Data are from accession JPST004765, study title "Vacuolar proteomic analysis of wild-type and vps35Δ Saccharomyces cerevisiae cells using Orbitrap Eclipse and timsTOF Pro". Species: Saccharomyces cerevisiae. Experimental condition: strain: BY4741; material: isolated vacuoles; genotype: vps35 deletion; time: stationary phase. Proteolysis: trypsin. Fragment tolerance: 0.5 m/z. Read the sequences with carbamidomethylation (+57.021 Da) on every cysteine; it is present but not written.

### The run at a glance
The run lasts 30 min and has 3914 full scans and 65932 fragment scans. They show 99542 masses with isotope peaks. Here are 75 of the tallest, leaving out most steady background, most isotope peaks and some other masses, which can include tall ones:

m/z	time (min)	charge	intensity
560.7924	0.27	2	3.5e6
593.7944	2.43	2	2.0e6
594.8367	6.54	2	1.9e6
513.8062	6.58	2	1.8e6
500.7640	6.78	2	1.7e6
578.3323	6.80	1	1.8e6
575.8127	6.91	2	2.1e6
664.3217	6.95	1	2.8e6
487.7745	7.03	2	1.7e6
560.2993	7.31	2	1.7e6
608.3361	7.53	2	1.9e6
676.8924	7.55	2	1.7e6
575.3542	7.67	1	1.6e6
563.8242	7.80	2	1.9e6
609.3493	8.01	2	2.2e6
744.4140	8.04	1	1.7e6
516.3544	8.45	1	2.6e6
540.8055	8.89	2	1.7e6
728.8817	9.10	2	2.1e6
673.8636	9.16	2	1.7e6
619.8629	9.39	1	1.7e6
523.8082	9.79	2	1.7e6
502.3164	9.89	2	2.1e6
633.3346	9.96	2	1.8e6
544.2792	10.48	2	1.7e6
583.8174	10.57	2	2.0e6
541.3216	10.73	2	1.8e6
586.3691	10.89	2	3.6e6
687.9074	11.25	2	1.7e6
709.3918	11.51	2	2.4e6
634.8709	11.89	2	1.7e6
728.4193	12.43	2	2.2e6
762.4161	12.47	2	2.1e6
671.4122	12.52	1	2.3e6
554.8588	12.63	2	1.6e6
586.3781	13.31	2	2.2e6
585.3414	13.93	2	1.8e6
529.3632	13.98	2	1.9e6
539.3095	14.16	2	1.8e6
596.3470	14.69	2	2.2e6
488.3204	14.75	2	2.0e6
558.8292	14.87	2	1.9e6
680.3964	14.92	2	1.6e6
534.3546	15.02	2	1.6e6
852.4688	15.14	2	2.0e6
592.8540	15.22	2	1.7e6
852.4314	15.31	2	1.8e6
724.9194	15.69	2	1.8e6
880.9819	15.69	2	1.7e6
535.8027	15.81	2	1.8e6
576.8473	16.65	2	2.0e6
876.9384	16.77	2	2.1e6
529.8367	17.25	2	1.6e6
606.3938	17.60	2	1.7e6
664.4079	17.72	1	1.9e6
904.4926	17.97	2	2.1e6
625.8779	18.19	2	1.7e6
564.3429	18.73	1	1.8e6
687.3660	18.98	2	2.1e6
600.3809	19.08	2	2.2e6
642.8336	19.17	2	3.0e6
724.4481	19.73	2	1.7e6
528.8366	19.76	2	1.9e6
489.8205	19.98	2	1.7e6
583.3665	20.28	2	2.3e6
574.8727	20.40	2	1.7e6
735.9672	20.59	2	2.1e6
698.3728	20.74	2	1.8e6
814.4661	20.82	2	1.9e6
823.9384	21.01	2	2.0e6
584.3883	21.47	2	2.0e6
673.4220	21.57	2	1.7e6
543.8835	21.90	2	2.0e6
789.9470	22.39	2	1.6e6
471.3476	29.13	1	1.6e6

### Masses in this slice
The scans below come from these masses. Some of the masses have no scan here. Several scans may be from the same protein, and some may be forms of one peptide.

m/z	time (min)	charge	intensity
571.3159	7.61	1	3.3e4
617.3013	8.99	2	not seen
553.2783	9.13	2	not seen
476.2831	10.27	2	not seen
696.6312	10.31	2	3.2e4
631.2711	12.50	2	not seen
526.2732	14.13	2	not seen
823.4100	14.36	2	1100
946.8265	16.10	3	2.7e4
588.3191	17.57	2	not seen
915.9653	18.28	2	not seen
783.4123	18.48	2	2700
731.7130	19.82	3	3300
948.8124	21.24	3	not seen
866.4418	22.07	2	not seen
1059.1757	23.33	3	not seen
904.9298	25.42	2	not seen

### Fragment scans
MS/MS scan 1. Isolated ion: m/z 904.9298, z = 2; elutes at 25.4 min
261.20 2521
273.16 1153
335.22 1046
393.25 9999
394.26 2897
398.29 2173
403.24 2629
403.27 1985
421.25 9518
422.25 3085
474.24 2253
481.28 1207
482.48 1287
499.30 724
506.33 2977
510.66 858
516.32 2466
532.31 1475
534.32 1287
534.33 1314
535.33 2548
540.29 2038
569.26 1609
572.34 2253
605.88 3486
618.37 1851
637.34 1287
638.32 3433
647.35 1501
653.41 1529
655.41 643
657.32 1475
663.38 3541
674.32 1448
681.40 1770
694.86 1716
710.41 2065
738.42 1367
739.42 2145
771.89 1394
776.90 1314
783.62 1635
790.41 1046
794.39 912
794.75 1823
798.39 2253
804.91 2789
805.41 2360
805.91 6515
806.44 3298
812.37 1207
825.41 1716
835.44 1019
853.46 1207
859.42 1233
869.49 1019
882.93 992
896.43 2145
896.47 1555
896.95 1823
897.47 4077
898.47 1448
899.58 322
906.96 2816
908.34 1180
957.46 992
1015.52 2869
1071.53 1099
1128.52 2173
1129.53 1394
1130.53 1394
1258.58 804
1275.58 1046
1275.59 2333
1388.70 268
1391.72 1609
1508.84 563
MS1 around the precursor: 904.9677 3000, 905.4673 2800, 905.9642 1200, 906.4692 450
Suggested sequence: SLGYLFGNYFDELDR 99%
From: Very long-chain fatty acid transport protein (FAT1, P38225)
Fragment annotation: {"273.16": "y2-17", "393.25": "a4", "403.24": "y3 or b4-18", "421.25": "b4", "422.25": "b4 isotope", "506.33": "a5", "516.32": "b5-18", "532.31": "y4", "534.33": "b5", "638.32": "y10^2+", "647.35": "y5", "653.41": "a6", "663.38": "b6-18", "681.40": "b6", "694.86": "y11^2+", "710.41": "a7", "738.42": "b7", "794.39": "y6", "804.91": "y13^2+", "835.44": "b8-17", "957.46": "y7", "1015.52": "b9", "1071.53": "y8", "1128.52": "y9", "1129.53": "y9 isotope", "1258.58": "y10-17", "1275.59": "y10"}

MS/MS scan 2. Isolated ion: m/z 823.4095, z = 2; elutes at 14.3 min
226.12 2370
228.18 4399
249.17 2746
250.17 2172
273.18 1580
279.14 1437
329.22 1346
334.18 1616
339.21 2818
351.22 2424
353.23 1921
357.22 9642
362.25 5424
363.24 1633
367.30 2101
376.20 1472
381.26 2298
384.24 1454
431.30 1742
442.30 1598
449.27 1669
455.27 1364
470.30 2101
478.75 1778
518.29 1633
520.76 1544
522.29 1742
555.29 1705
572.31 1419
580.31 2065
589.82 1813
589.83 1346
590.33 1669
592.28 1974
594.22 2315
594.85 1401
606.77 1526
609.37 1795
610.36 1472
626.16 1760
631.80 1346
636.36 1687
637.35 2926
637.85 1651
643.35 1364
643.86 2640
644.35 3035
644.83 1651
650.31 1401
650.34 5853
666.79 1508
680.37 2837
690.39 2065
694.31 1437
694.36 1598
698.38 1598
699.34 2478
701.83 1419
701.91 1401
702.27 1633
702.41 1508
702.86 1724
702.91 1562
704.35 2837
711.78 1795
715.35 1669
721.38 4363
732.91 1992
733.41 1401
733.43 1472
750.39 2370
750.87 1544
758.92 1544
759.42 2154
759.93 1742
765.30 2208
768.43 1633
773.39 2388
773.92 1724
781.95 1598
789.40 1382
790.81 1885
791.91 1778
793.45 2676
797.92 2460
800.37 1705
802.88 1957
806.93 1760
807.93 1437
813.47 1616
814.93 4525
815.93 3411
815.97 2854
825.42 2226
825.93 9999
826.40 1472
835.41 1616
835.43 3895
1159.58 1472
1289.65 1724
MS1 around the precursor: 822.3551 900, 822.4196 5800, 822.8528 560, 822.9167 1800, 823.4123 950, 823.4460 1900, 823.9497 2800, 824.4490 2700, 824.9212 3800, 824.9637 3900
Suggested sequence: ENILNNLNASNSTNK 99%
From: Transcription factor CSR2 (CSR2, Q12734)
Fragment annotation: {"226.12": "b2-18", "329.22": "a3", "339.21": "b3-18", "357.22": "b3", "362.25": "y3", "363.24": "y3 isotope", "431.30": "y4-18", "442.30": "a4", "449.27": "y4", "470.30": "b4", "650.34": "y6", "680.37": "b6-18", "698.38": "b6", "701.91": "y13^2+", "704.35": "y7-17", "721.38": "y7", "758.92": "y14^2+", "793.45": "b7-18", "835.43": "y8", "1159.58": "y11-17", "1289.65": "y12"}

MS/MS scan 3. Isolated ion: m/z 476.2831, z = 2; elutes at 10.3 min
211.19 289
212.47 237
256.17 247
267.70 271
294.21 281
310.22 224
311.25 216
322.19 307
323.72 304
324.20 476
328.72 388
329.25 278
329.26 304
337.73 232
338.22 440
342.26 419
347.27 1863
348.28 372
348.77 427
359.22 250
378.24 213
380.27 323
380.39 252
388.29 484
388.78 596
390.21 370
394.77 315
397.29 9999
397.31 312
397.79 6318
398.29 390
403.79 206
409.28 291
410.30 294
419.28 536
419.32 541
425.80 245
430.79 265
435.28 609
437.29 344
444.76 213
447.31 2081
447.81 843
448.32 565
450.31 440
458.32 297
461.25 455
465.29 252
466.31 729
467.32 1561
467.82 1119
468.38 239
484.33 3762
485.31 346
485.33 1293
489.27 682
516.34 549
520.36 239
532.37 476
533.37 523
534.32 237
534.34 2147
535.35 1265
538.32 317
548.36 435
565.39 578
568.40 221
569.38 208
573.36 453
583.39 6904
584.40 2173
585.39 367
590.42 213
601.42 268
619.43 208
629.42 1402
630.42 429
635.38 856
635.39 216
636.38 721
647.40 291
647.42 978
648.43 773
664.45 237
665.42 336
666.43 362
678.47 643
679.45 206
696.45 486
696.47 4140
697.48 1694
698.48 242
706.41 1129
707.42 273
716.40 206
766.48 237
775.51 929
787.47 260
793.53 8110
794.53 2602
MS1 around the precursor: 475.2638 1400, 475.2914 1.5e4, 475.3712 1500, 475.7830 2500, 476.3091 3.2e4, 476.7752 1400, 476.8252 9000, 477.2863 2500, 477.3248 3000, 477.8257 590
Suggested sequence: GTPLVHSLK 99%
From: Very long-chain fatty acid transport protein (FAT1, P38225)
Fragment annotation: {"256.17": "b3", "329.26": "y3-18", "347.27": "y3", "397.29": "y7^2+", "447.81": "y8^2+", "450.31": "b5-18", "466.31": "y4-18", "484.33": "y4", "485.31": "y4 isotope", "565.39": "y5-18", "583.39": "y5", "584.40": "y5 isotope", "678.47": "y6-18", "696.47": "y6", "697.48": "y6 isotope", "775.51": "y7-18", "787.47": "b8-18", "793.53": "y7", "794.53": "y7 isotope"}

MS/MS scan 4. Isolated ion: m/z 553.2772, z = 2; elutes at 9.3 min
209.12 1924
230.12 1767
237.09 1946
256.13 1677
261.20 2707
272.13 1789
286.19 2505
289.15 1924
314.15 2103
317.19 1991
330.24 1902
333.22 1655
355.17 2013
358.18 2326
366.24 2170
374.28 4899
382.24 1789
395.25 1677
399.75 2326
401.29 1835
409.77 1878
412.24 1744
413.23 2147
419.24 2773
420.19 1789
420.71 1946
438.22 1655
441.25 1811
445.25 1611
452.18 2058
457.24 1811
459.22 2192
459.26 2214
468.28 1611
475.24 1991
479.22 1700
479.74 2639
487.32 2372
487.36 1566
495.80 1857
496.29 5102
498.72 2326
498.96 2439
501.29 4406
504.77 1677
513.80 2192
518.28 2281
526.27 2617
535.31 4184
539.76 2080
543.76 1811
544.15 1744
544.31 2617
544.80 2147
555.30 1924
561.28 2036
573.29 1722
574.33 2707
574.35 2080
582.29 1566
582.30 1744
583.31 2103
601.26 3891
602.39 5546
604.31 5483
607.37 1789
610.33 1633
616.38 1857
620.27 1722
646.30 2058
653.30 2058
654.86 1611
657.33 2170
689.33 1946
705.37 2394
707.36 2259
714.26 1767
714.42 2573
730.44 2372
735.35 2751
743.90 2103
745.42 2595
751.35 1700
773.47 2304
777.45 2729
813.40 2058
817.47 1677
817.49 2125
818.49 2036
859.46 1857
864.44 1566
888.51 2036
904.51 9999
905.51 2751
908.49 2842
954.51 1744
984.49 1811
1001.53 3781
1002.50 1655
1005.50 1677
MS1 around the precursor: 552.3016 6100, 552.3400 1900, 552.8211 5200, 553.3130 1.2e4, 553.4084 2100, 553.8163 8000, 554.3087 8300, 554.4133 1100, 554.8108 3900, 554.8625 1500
Suggested sequence: NSSSQDLLNK 99%
From: Factor arrest protein 11 (FAR11, P53917)
Fragment annotation: {"261.20": "y2 or a3", "272.13": "b3-17", "289.15": "b3", "358.18": "b4-18", "374.28": "y3", "487.32": "y4", "496.29": "y9^2+", "544.31": "p-18^2+", "601.26": "b6-18", "602.39": "y5", "730.44": "y6", "817.49": "y7", "904.51": "y8", "905.51": "y8 isotope"}

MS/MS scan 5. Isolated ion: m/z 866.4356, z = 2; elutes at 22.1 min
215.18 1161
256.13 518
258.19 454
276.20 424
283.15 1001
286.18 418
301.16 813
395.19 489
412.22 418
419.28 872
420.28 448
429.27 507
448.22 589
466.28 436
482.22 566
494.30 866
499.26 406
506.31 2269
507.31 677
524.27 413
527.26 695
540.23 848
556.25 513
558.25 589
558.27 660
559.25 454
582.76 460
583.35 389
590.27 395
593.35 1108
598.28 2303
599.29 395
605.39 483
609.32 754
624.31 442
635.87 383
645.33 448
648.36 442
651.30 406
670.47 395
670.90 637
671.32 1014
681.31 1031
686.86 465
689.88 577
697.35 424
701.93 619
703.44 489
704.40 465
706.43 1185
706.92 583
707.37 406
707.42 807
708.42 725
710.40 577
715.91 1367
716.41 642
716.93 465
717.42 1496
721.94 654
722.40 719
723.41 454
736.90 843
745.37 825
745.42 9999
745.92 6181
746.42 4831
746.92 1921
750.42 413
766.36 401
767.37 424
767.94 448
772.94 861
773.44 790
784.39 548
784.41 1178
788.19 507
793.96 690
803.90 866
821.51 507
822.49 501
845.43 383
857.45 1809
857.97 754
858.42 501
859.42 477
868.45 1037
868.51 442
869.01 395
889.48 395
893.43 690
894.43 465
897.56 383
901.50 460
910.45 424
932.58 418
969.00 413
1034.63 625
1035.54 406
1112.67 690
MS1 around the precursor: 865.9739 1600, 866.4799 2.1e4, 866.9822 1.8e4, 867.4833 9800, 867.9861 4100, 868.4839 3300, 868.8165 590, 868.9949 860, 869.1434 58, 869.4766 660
Suggested sequence: GENPEAVNVVIDAFEK selected as M+1 99%
From: Factor arrest protein 11 (FAR11, P53917)
Fragment annotation: {"258.19": "y2-18", "276.20": "y2", "283.15": "b3-18", "301.16": "b3", "494.30": "y4", "499.26": "a5", "527.26": "b5", "598.28": "b6", "599.29": "b6 isotope", "609.32": "y5", "697.35": "b7", "715.91": "y13^2+", "722.40": "y6", "772.94": "y14^2+", "821.51": "y7", "893.43": "b9-17", "894.43": "b9-17 isotope", "910.45": "b9", "1034.63": "y9", "1035.54": "y9 isotope"}

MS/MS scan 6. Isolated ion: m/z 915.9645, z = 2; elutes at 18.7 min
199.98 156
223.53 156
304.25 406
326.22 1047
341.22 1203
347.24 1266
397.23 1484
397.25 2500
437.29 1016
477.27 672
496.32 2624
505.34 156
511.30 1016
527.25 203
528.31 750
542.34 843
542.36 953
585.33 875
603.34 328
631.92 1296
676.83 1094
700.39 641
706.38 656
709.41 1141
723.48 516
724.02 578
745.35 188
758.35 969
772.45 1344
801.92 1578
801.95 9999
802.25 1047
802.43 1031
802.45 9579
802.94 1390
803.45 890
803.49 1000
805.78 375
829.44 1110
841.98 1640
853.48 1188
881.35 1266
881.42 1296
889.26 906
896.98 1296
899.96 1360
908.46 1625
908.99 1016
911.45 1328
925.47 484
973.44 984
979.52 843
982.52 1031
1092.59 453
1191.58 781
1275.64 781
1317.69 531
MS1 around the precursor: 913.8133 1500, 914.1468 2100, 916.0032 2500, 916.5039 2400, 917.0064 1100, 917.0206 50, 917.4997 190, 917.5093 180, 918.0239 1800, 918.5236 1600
Suggested sequence: no confident match

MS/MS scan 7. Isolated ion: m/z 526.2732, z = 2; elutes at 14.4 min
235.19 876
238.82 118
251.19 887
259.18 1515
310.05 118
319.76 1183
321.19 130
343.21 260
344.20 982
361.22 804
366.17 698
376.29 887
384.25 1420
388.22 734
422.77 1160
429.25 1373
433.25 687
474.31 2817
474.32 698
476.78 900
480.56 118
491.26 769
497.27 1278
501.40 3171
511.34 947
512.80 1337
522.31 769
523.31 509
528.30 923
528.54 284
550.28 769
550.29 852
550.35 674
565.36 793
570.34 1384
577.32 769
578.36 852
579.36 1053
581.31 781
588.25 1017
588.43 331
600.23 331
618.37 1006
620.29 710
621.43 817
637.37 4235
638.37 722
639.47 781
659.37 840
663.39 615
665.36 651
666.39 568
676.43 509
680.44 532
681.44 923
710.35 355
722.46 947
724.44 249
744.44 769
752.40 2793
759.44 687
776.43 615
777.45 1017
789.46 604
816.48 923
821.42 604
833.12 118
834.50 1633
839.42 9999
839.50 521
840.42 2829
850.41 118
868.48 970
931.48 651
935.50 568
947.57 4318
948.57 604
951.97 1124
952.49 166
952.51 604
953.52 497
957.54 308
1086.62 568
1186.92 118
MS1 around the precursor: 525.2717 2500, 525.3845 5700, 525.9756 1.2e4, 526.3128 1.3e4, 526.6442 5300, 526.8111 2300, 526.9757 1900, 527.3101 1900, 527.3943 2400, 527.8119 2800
Suggested sequence: VLSDYLADR 99%
From: Transcription factor CSR2 (CSR2, Q12734)
Fragment annotation: {"343.21": "y3-18", "344.20": "y3-17", "361.22": "y3", "474.31": "y4", "476.78": "y8^2+", "550.29": "a5", "578.36": "b5", "620.29": "y5-17", "637.37": "y5", "638.37": "y5 isotope", "663.39": "a6", "744.44": "b7-18", "752.40": "y6", "821.42": "y7-18", "839.42": "y7", "935.50": "y8-17", "952.51": "y8"}

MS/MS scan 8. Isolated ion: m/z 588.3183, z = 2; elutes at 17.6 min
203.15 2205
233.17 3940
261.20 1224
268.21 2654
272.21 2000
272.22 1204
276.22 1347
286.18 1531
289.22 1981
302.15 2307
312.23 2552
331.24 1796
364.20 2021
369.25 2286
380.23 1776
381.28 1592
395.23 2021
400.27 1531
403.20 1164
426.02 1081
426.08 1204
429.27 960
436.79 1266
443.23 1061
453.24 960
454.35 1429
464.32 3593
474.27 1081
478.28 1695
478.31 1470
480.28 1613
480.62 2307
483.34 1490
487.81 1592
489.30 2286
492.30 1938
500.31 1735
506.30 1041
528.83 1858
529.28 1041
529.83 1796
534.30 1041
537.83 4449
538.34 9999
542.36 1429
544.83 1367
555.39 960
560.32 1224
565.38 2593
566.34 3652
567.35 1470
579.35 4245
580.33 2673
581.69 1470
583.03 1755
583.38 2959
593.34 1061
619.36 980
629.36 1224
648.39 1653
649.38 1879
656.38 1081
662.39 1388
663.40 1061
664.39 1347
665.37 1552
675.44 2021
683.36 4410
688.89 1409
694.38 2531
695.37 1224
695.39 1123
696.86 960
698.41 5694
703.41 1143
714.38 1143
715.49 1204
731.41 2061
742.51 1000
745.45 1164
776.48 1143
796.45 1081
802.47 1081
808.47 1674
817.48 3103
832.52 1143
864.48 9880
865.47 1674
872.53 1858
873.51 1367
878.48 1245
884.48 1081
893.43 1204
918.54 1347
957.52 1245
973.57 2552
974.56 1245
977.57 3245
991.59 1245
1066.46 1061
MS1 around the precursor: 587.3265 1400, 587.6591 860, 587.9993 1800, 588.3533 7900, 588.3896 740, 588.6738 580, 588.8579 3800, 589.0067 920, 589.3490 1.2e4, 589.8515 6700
Suggested sequence: TPLGLTDFKPS 99%
From: Very long-chain fatty acid transport protein (FAT1, P38225)
Fragment annotation: {"203.15": "y2", "312.23": "b3", "331.24": "y3", "369.25": "b4", "464.32": "b5-18", "478.28": "y4", "537.83": "y10^2+", "565.38": "b6-18", "579.35": "p-18^2+", "583.38": "b6", "593.34": "y5", "694.38": "y6", "695.37": "y6 isotope", "698.41": "b7", "864.48": "y8", "865.47": "y8 isotope", "973.57": "b9", "974.56": "b9 isotope", "977.57": "y9"}

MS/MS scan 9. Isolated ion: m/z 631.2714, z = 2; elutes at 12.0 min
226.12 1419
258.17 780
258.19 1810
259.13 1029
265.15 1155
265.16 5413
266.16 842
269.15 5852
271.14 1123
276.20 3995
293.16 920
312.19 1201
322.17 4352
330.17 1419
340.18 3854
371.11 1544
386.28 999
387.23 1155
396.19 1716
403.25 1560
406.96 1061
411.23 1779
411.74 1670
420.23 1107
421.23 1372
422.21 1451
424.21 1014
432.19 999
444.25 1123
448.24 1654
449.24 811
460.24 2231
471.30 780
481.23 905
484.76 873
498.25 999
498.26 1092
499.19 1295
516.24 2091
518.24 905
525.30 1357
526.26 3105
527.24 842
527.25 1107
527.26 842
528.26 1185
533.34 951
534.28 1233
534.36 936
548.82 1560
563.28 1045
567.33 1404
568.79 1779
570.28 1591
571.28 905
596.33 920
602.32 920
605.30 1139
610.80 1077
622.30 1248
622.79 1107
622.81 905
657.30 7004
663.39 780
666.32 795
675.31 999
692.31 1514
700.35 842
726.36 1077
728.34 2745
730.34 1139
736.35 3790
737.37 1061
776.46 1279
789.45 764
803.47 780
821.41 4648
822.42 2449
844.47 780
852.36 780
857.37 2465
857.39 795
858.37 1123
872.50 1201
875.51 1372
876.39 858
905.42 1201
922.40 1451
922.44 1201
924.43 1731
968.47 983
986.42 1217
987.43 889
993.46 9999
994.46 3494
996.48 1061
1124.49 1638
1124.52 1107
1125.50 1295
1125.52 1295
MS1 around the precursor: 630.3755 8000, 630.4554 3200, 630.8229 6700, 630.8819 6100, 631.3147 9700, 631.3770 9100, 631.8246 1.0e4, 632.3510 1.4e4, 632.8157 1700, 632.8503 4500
Suggested sequence: HMAWMAEEEK 99%
From: Mannan polymerase II complex ANP1 subunit (ANP1, P32629)
Fragment annotation: {"258.19": "y2-18", "269.15": "b2", "276.20": "y2", "312.19": "a3", "322.17": "b3-18", "340.18": "b3", "387.23": "y3-18", "498.26": "a4", "516.24": "y4-18", "526.26": "b4", "527.24": "b4 isotope", "534.28": "y4", "605.30": "y5", "622.30": "p-18^2+", "657.30": "b5", "728.34": "b6", "736.35": "y6", "737.37": "y6 isotope", "857.37": "b7", "905.42": "y7-17", "922.40": "y7", "986.42": "b8", "987.43": "b8 isotope", "993.46": "y8", "994.46": "y8 isotope", "1124.49": "y9"}

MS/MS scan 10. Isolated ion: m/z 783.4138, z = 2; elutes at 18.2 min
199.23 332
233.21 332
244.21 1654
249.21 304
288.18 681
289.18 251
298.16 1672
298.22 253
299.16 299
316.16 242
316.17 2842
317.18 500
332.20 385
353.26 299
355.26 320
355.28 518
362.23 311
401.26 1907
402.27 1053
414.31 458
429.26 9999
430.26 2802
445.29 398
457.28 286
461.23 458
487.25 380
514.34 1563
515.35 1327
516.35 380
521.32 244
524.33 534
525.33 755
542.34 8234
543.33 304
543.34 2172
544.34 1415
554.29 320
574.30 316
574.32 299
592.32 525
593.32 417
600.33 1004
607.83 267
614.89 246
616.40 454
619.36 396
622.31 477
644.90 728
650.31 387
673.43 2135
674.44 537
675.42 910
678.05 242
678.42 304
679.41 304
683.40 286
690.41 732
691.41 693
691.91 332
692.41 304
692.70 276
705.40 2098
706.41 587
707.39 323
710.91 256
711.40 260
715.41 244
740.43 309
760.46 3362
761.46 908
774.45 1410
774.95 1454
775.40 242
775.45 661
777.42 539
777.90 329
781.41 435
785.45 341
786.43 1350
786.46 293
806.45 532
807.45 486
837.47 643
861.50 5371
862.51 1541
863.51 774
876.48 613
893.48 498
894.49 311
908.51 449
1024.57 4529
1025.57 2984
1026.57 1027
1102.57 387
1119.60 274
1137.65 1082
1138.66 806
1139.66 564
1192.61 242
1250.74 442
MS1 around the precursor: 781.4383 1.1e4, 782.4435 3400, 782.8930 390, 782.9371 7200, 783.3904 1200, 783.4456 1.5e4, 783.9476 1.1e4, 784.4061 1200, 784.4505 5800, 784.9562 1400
Suggested sequence: PSMLIYTSGTTGLPK 99%
From: Very long-chain fatty acid transport protein (FAT1, P38225)
Fragment annotation: {"244.21": "y2", "288.18": "a3", "298.16": "b3-18", "316.17": "b3", "401.26": "a4", "414.31": "y4", "429.26": "b4", "430.26": "b4 isotope", "514.34": "a5", "515.35": "y5", "516.35": "y5 isotope", "524.33": "b5-18", "542.34": "b5", "543.33": "b5 isotope", "616.40": "y6", "673.43": "y7", "674.44": "y7 isotope", "705.40": "b6", "706.41": "b6 isotope", "760.46": "y8", "761.46": "y8 isotope", "774.45": "p-18^2+", "806.45": "b7", "861.50": "y9", "862.51": "y9 isotope", "893.48": "b8", "894.49": "b8 isotope", "1024.57": "y10", "1025.57": "y10 isotope", "1119.60": "y11-18", "1137.65": "y11", "1138.66": "y11 isotope", "1250.74": "y12"}

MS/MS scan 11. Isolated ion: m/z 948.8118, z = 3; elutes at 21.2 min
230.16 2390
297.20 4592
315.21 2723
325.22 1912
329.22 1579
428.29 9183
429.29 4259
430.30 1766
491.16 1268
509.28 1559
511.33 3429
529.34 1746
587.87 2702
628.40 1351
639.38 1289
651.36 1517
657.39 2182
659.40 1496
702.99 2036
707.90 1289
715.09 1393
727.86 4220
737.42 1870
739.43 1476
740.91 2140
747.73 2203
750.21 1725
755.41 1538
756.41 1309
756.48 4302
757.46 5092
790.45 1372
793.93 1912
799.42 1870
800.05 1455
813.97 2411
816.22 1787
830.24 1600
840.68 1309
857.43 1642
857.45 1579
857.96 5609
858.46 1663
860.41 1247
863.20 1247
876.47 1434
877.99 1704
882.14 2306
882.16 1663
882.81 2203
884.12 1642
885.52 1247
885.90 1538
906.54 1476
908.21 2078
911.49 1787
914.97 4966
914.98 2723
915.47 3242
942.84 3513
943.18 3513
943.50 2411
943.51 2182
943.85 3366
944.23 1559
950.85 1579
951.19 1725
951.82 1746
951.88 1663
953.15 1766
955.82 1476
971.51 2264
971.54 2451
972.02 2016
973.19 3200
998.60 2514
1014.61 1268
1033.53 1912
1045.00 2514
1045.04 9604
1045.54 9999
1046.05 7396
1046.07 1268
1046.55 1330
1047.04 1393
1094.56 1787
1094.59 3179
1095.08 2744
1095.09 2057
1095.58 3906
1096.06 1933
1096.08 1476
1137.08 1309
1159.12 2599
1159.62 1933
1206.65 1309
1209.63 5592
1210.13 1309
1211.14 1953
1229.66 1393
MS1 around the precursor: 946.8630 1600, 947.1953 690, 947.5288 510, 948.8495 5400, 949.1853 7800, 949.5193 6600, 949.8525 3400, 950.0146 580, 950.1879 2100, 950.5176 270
Suggested sequence: ISNITQVFIDPDASNPIRESEEEIK 90%
From: Very long-chain fatty acid transport protein (FAT1, P38225)
Fragment annotation: {"297.20": "b3-18", "315.21": "b3", "428.29": "b4", "511.33": "b5-18", "529.34": "b5", "639.38": "b6-18", "657.39": "b6", "707.90": "b13^2+", "739.43": "b7-17", "756.48": "b7", "885.52": "b8-18", "914.97": "y16^2+", "942.84": "p-18^3+", "971.54": "y17^2+", "998.60": "b9-18", "1045.04": "y18^2+", "1094.59": "y19^2+", "1229.66": "y10"}

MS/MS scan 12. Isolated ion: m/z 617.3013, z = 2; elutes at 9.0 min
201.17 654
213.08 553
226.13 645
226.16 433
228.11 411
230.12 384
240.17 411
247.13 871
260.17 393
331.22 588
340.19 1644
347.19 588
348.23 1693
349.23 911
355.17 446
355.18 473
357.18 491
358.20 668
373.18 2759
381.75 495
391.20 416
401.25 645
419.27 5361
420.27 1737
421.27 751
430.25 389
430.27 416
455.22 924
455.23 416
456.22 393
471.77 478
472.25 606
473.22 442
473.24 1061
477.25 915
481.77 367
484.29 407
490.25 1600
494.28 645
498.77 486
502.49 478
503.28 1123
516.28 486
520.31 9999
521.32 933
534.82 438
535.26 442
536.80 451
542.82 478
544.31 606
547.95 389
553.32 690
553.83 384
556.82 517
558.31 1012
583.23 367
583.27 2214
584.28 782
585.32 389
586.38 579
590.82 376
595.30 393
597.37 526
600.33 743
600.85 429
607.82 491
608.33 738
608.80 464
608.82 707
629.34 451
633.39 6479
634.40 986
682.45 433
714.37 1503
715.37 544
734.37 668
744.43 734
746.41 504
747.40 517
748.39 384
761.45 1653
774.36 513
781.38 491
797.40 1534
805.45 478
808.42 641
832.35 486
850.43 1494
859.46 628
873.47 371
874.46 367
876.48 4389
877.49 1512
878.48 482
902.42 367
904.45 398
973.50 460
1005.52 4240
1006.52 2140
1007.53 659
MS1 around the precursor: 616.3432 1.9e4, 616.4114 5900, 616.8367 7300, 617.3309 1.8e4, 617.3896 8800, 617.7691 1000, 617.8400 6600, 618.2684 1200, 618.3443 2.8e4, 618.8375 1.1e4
Suggested sequence: EVEDQLTASNK 99%
From: Very long-chain fatty acid transport protein (FAT1, P38225)
Fragment annotation: {"201.17": "a2", "331.22": "y3-17", "340.19": "b3-18", "348.23": "y3", "358.20": "b3", "401.25": "y4-18", "419.27": "y4", "420.27": "y4 isotope", "455.22": "b4-18", "473.24": "b4", "503.28": "y5-17 or y9^2+", "520.31": "y5", "521.32": "y5 isotope", "583.27": "b5-18", "633.39": "y6", "634.40": "y6 isotope", "714.37": "b6", "715.37": "b6 isotope", "744.43": "y7-17", "761.45": "y7", "797.40": "b7-18", "859.46": "y8-17", "876.48": "y8", "877.49": "y8 isotope", "973.50": "b9", "1005.52": "y9", "1006.52": "y9 isotope"}

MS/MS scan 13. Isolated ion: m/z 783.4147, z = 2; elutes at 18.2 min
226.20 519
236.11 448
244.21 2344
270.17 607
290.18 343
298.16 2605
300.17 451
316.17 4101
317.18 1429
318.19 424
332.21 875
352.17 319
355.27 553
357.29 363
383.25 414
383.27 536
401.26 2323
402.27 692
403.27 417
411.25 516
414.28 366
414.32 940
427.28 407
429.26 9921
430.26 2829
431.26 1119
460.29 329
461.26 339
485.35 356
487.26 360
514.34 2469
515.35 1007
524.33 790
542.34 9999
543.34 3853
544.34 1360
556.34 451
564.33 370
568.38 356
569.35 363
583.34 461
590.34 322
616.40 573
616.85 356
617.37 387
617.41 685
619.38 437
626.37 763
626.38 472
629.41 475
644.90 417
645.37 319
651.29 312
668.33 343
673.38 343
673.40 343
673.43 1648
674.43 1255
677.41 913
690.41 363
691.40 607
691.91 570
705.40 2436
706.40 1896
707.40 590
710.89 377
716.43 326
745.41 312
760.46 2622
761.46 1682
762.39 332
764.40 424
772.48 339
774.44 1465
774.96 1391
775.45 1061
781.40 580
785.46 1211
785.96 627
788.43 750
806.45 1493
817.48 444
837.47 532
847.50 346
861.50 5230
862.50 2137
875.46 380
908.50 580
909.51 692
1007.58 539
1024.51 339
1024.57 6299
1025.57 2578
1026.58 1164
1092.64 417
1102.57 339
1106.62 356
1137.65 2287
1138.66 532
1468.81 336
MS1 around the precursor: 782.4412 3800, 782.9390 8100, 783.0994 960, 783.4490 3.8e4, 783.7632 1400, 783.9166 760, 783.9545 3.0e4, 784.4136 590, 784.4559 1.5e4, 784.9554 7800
The same precursor as scan 10 and at about the same time. Recurring here: scan 10's y4, y5, y6, y7, y8, y9, y10 and y11.
Suggested sequence: PSMLIYTSGTTGLPK 99%
From: Very long-chain fatty acid transport protein (FAT1, P38225)
Fragment annotation: {"226.20": "y2-18", "244.21": "y2", "298.16": "b3-18", "316.17": "b3", "357.29": "y3", "401.26": "a4", "411.25": "b4-18", "414.32": "y4", "429.26": "b4", "430.26": "b4 isotope", "514.34": "a5", "515.35": "y5", "524.33": "b5-18", "542.34": "b5", "543.34": "b5 isotope", "569.35": "y11^2+", "616.40": "y6", "673.43": "y7", "677.41": "a6", "691.40": "y13^2+", "705.40": "b6", "760.46": "y8", "761.46": "y8 isotope", "774.44": "p-18^2+", "788.43": "b7-18", "806.45": "b7", "861.50": "y9", "862.50": "y9 isotope", "875.46": "b8-18", "1007.58": "y10-17", "1024.57": "y10", "1025.57": "y10 isotope", "1137.65": "y11", "1138.66": "y11 isotope", "1468.81": "y14"}

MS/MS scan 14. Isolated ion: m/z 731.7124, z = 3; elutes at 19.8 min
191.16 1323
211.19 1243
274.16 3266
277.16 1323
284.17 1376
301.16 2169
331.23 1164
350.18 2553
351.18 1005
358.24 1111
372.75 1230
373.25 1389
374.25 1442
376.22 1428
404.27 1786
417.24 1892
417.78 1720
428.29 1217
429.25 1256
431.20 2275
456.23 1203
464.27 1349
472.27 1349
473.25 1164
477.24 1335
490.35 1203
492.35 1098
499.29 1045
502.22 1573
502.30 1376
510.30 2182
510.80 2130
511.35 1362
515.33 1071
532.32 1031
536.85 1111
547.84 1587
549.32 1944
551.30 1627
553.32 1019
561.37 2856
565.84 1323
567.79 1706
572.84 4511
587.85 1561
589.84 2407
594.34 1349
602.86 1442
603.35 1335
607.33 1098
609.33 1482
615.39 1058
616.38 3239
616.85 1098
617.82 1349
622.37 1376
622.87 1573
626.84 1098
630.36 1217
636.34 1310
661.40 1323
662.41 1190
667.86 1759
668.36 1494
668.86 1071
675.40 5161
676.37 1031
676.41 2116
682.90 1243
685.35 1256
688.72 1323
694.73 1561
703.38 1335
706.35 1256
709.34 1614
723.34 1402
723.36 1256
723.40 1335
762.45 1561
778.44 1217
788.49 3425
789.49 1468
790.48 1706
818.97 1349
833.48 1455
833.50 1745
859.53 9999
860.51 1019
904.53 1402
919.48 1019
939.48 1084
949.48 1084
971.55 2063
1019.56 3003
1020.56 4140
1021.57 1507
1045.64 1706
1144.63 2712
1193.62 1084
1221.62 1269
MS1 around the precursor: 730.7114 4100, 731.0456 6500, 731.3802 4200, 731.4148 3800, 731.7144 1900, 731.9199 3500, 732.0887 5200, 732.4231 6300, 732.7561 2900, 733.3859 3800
Suggested sequence: RYEVLTAADWEAIDAQTIK 99%
From: Very long-chain fatty acid transport protein (FAT1, P38225)
Fragment annotation: {"331.23": "b5^2+", "417.24": "b7^2+", "431.20": "b3-18", "472.27": "y4-17", "510.30": "b9^2+", "587.85": "y10^2+", "603.35": "b10^2+", "661.40": "b5", "667.86": "b11^2+", "675.40": "y6", "676.37": "y6 isotope", "703.38": "b12^2+", "762.45": "b6", "788.49": "y7", "789.49": "y7 isotope", "833.50": "b7", "859.53": "y8", "860.51": "y8 isotope", "904.53": "b8", "1019.56": "b9"}

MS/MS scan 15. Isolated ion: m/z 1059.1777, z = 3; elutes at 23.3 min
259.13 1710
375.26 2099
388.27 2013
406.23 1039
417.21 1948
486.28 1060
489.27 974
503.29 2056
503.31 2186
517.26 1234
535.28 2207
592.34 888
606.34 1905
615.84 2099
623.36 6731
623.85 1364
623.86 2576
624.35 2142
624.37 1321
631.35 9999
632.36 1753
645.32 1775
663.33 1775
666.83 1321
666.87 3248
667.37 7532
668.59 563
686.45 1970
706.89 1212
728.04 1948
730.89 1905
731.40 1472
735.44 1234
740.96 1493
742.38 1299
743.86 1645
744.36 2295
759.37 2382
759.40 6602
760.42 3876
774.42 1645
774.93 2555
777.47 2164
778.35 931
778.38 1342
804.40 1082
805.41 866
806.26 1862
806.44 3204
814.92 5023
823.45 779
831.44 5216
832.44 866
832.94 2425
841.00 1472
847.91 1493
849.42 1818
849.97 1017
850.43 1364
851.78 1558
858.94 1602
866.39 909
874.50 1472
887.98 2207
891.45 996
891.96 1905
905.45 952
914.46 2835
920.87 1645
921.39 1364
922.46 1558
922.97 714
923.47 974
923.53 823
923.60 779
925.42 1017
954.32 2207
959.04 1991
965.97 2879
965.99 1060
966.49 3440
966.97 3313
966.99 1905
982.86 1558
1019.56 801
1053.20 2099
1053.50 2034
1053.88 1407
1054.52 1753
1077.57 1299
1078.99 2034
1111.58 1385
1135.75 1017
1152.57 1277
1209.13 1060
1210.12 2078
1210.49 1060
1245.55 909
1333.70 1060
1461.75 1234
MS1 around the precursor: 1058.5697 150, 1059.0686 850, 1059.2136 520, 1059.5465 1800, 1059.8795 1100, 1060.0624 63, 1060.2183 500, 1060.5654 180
Suggested sequence: YLEEQDLMHELLNSQSPEFLQQDNVR 90%
From: Very long-chain fatty acid transport protein (FAT1, P38225)
Fragment annotation: {"259.13": "b2-18", "388.27": "y3", "406.23": "b3", "486.28": "y4-17", "503.31": "y4", "517.26": "b4-18", "535.28": "b4", "623.36": "y10^2+", "631.35": "y5", "632.36": "y5 isotope", "663.33": "b5", "666.87": "y11^2+", "730.89": "y12^2+", "742.38": "y6-17", "759.40": "y6", "760.42": "y6 isotope", "774.42": "y13^2+", "814.92": "b13^2+", "831.44": "y14^2+", "887.98": "y15^2+", "891.45": "b7", "922.46": "b15^2+", "965.97": "b16^2+", "1019.56": "y8", "1053.50": "p-18^3+", "1077.57": "y18^2+", "1078.99": "b18^2+", "1152.57": "b19^2+", "1209.13": "b20^2+", "1245.55": "y10"}

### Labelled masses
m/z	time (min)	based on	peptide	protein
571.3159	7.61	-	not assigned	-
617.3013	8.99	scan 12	EVEDQLTASNK	FAT1
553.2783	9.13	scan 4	NSSSQDLLNK	FAR11
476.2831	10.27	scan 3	GTPLVHSLK	FAT1
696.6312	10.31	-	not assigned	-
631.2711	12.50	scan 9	HMAWMAEEEK	ANP1
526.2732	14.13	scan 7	VLSDYLADR	CSR2
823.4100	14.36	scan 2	ENILNNLNASNSTNK	CSR2
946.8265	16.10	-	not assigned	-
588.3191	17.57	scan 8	TPLGLTDFKPS	FAT1
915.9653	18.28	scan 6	not assigned	-
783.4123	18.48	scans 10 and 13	PSMLIYTSGTTGLPK	FAT1
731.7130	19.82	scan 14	RYEVLTAADWEAIDAQTIK	FAT1
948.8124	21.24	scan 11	ISNITQVFIDPDASNPIRESEEEIK	FAT1
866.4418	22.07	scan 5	GENPEAVNVVIDAFEK selected as M+1	FAR11
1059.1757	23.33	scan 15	YLEEQDLMHELLNSQSPEFLQQDNVR	FAT1
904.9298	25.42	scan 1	SLGYLFGNYFDELDR	FAT1

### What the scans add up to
- Scans 1, 3, 8, 10, 11, 12, 13, 14 and 15: 8 peptides of Very long-chain fatty acid transport protein (FAT1, P38225). These scans cover residues 32-46, 173-206, 216-265, 539-549 and 650-668 of its 669 residues.
- Scans 2 and 7: 2 peptides of Transcription factor CSR2 (CSR2, Q12734). These scans cover residues 181-189 and 456-470 of its 1121 residues.
- Scans 4 and 5: 2 peptides of Factor arrest protein 11 (FAR11, P53917). These scans cover residues 371-386 and 937-946 of its 953 residues.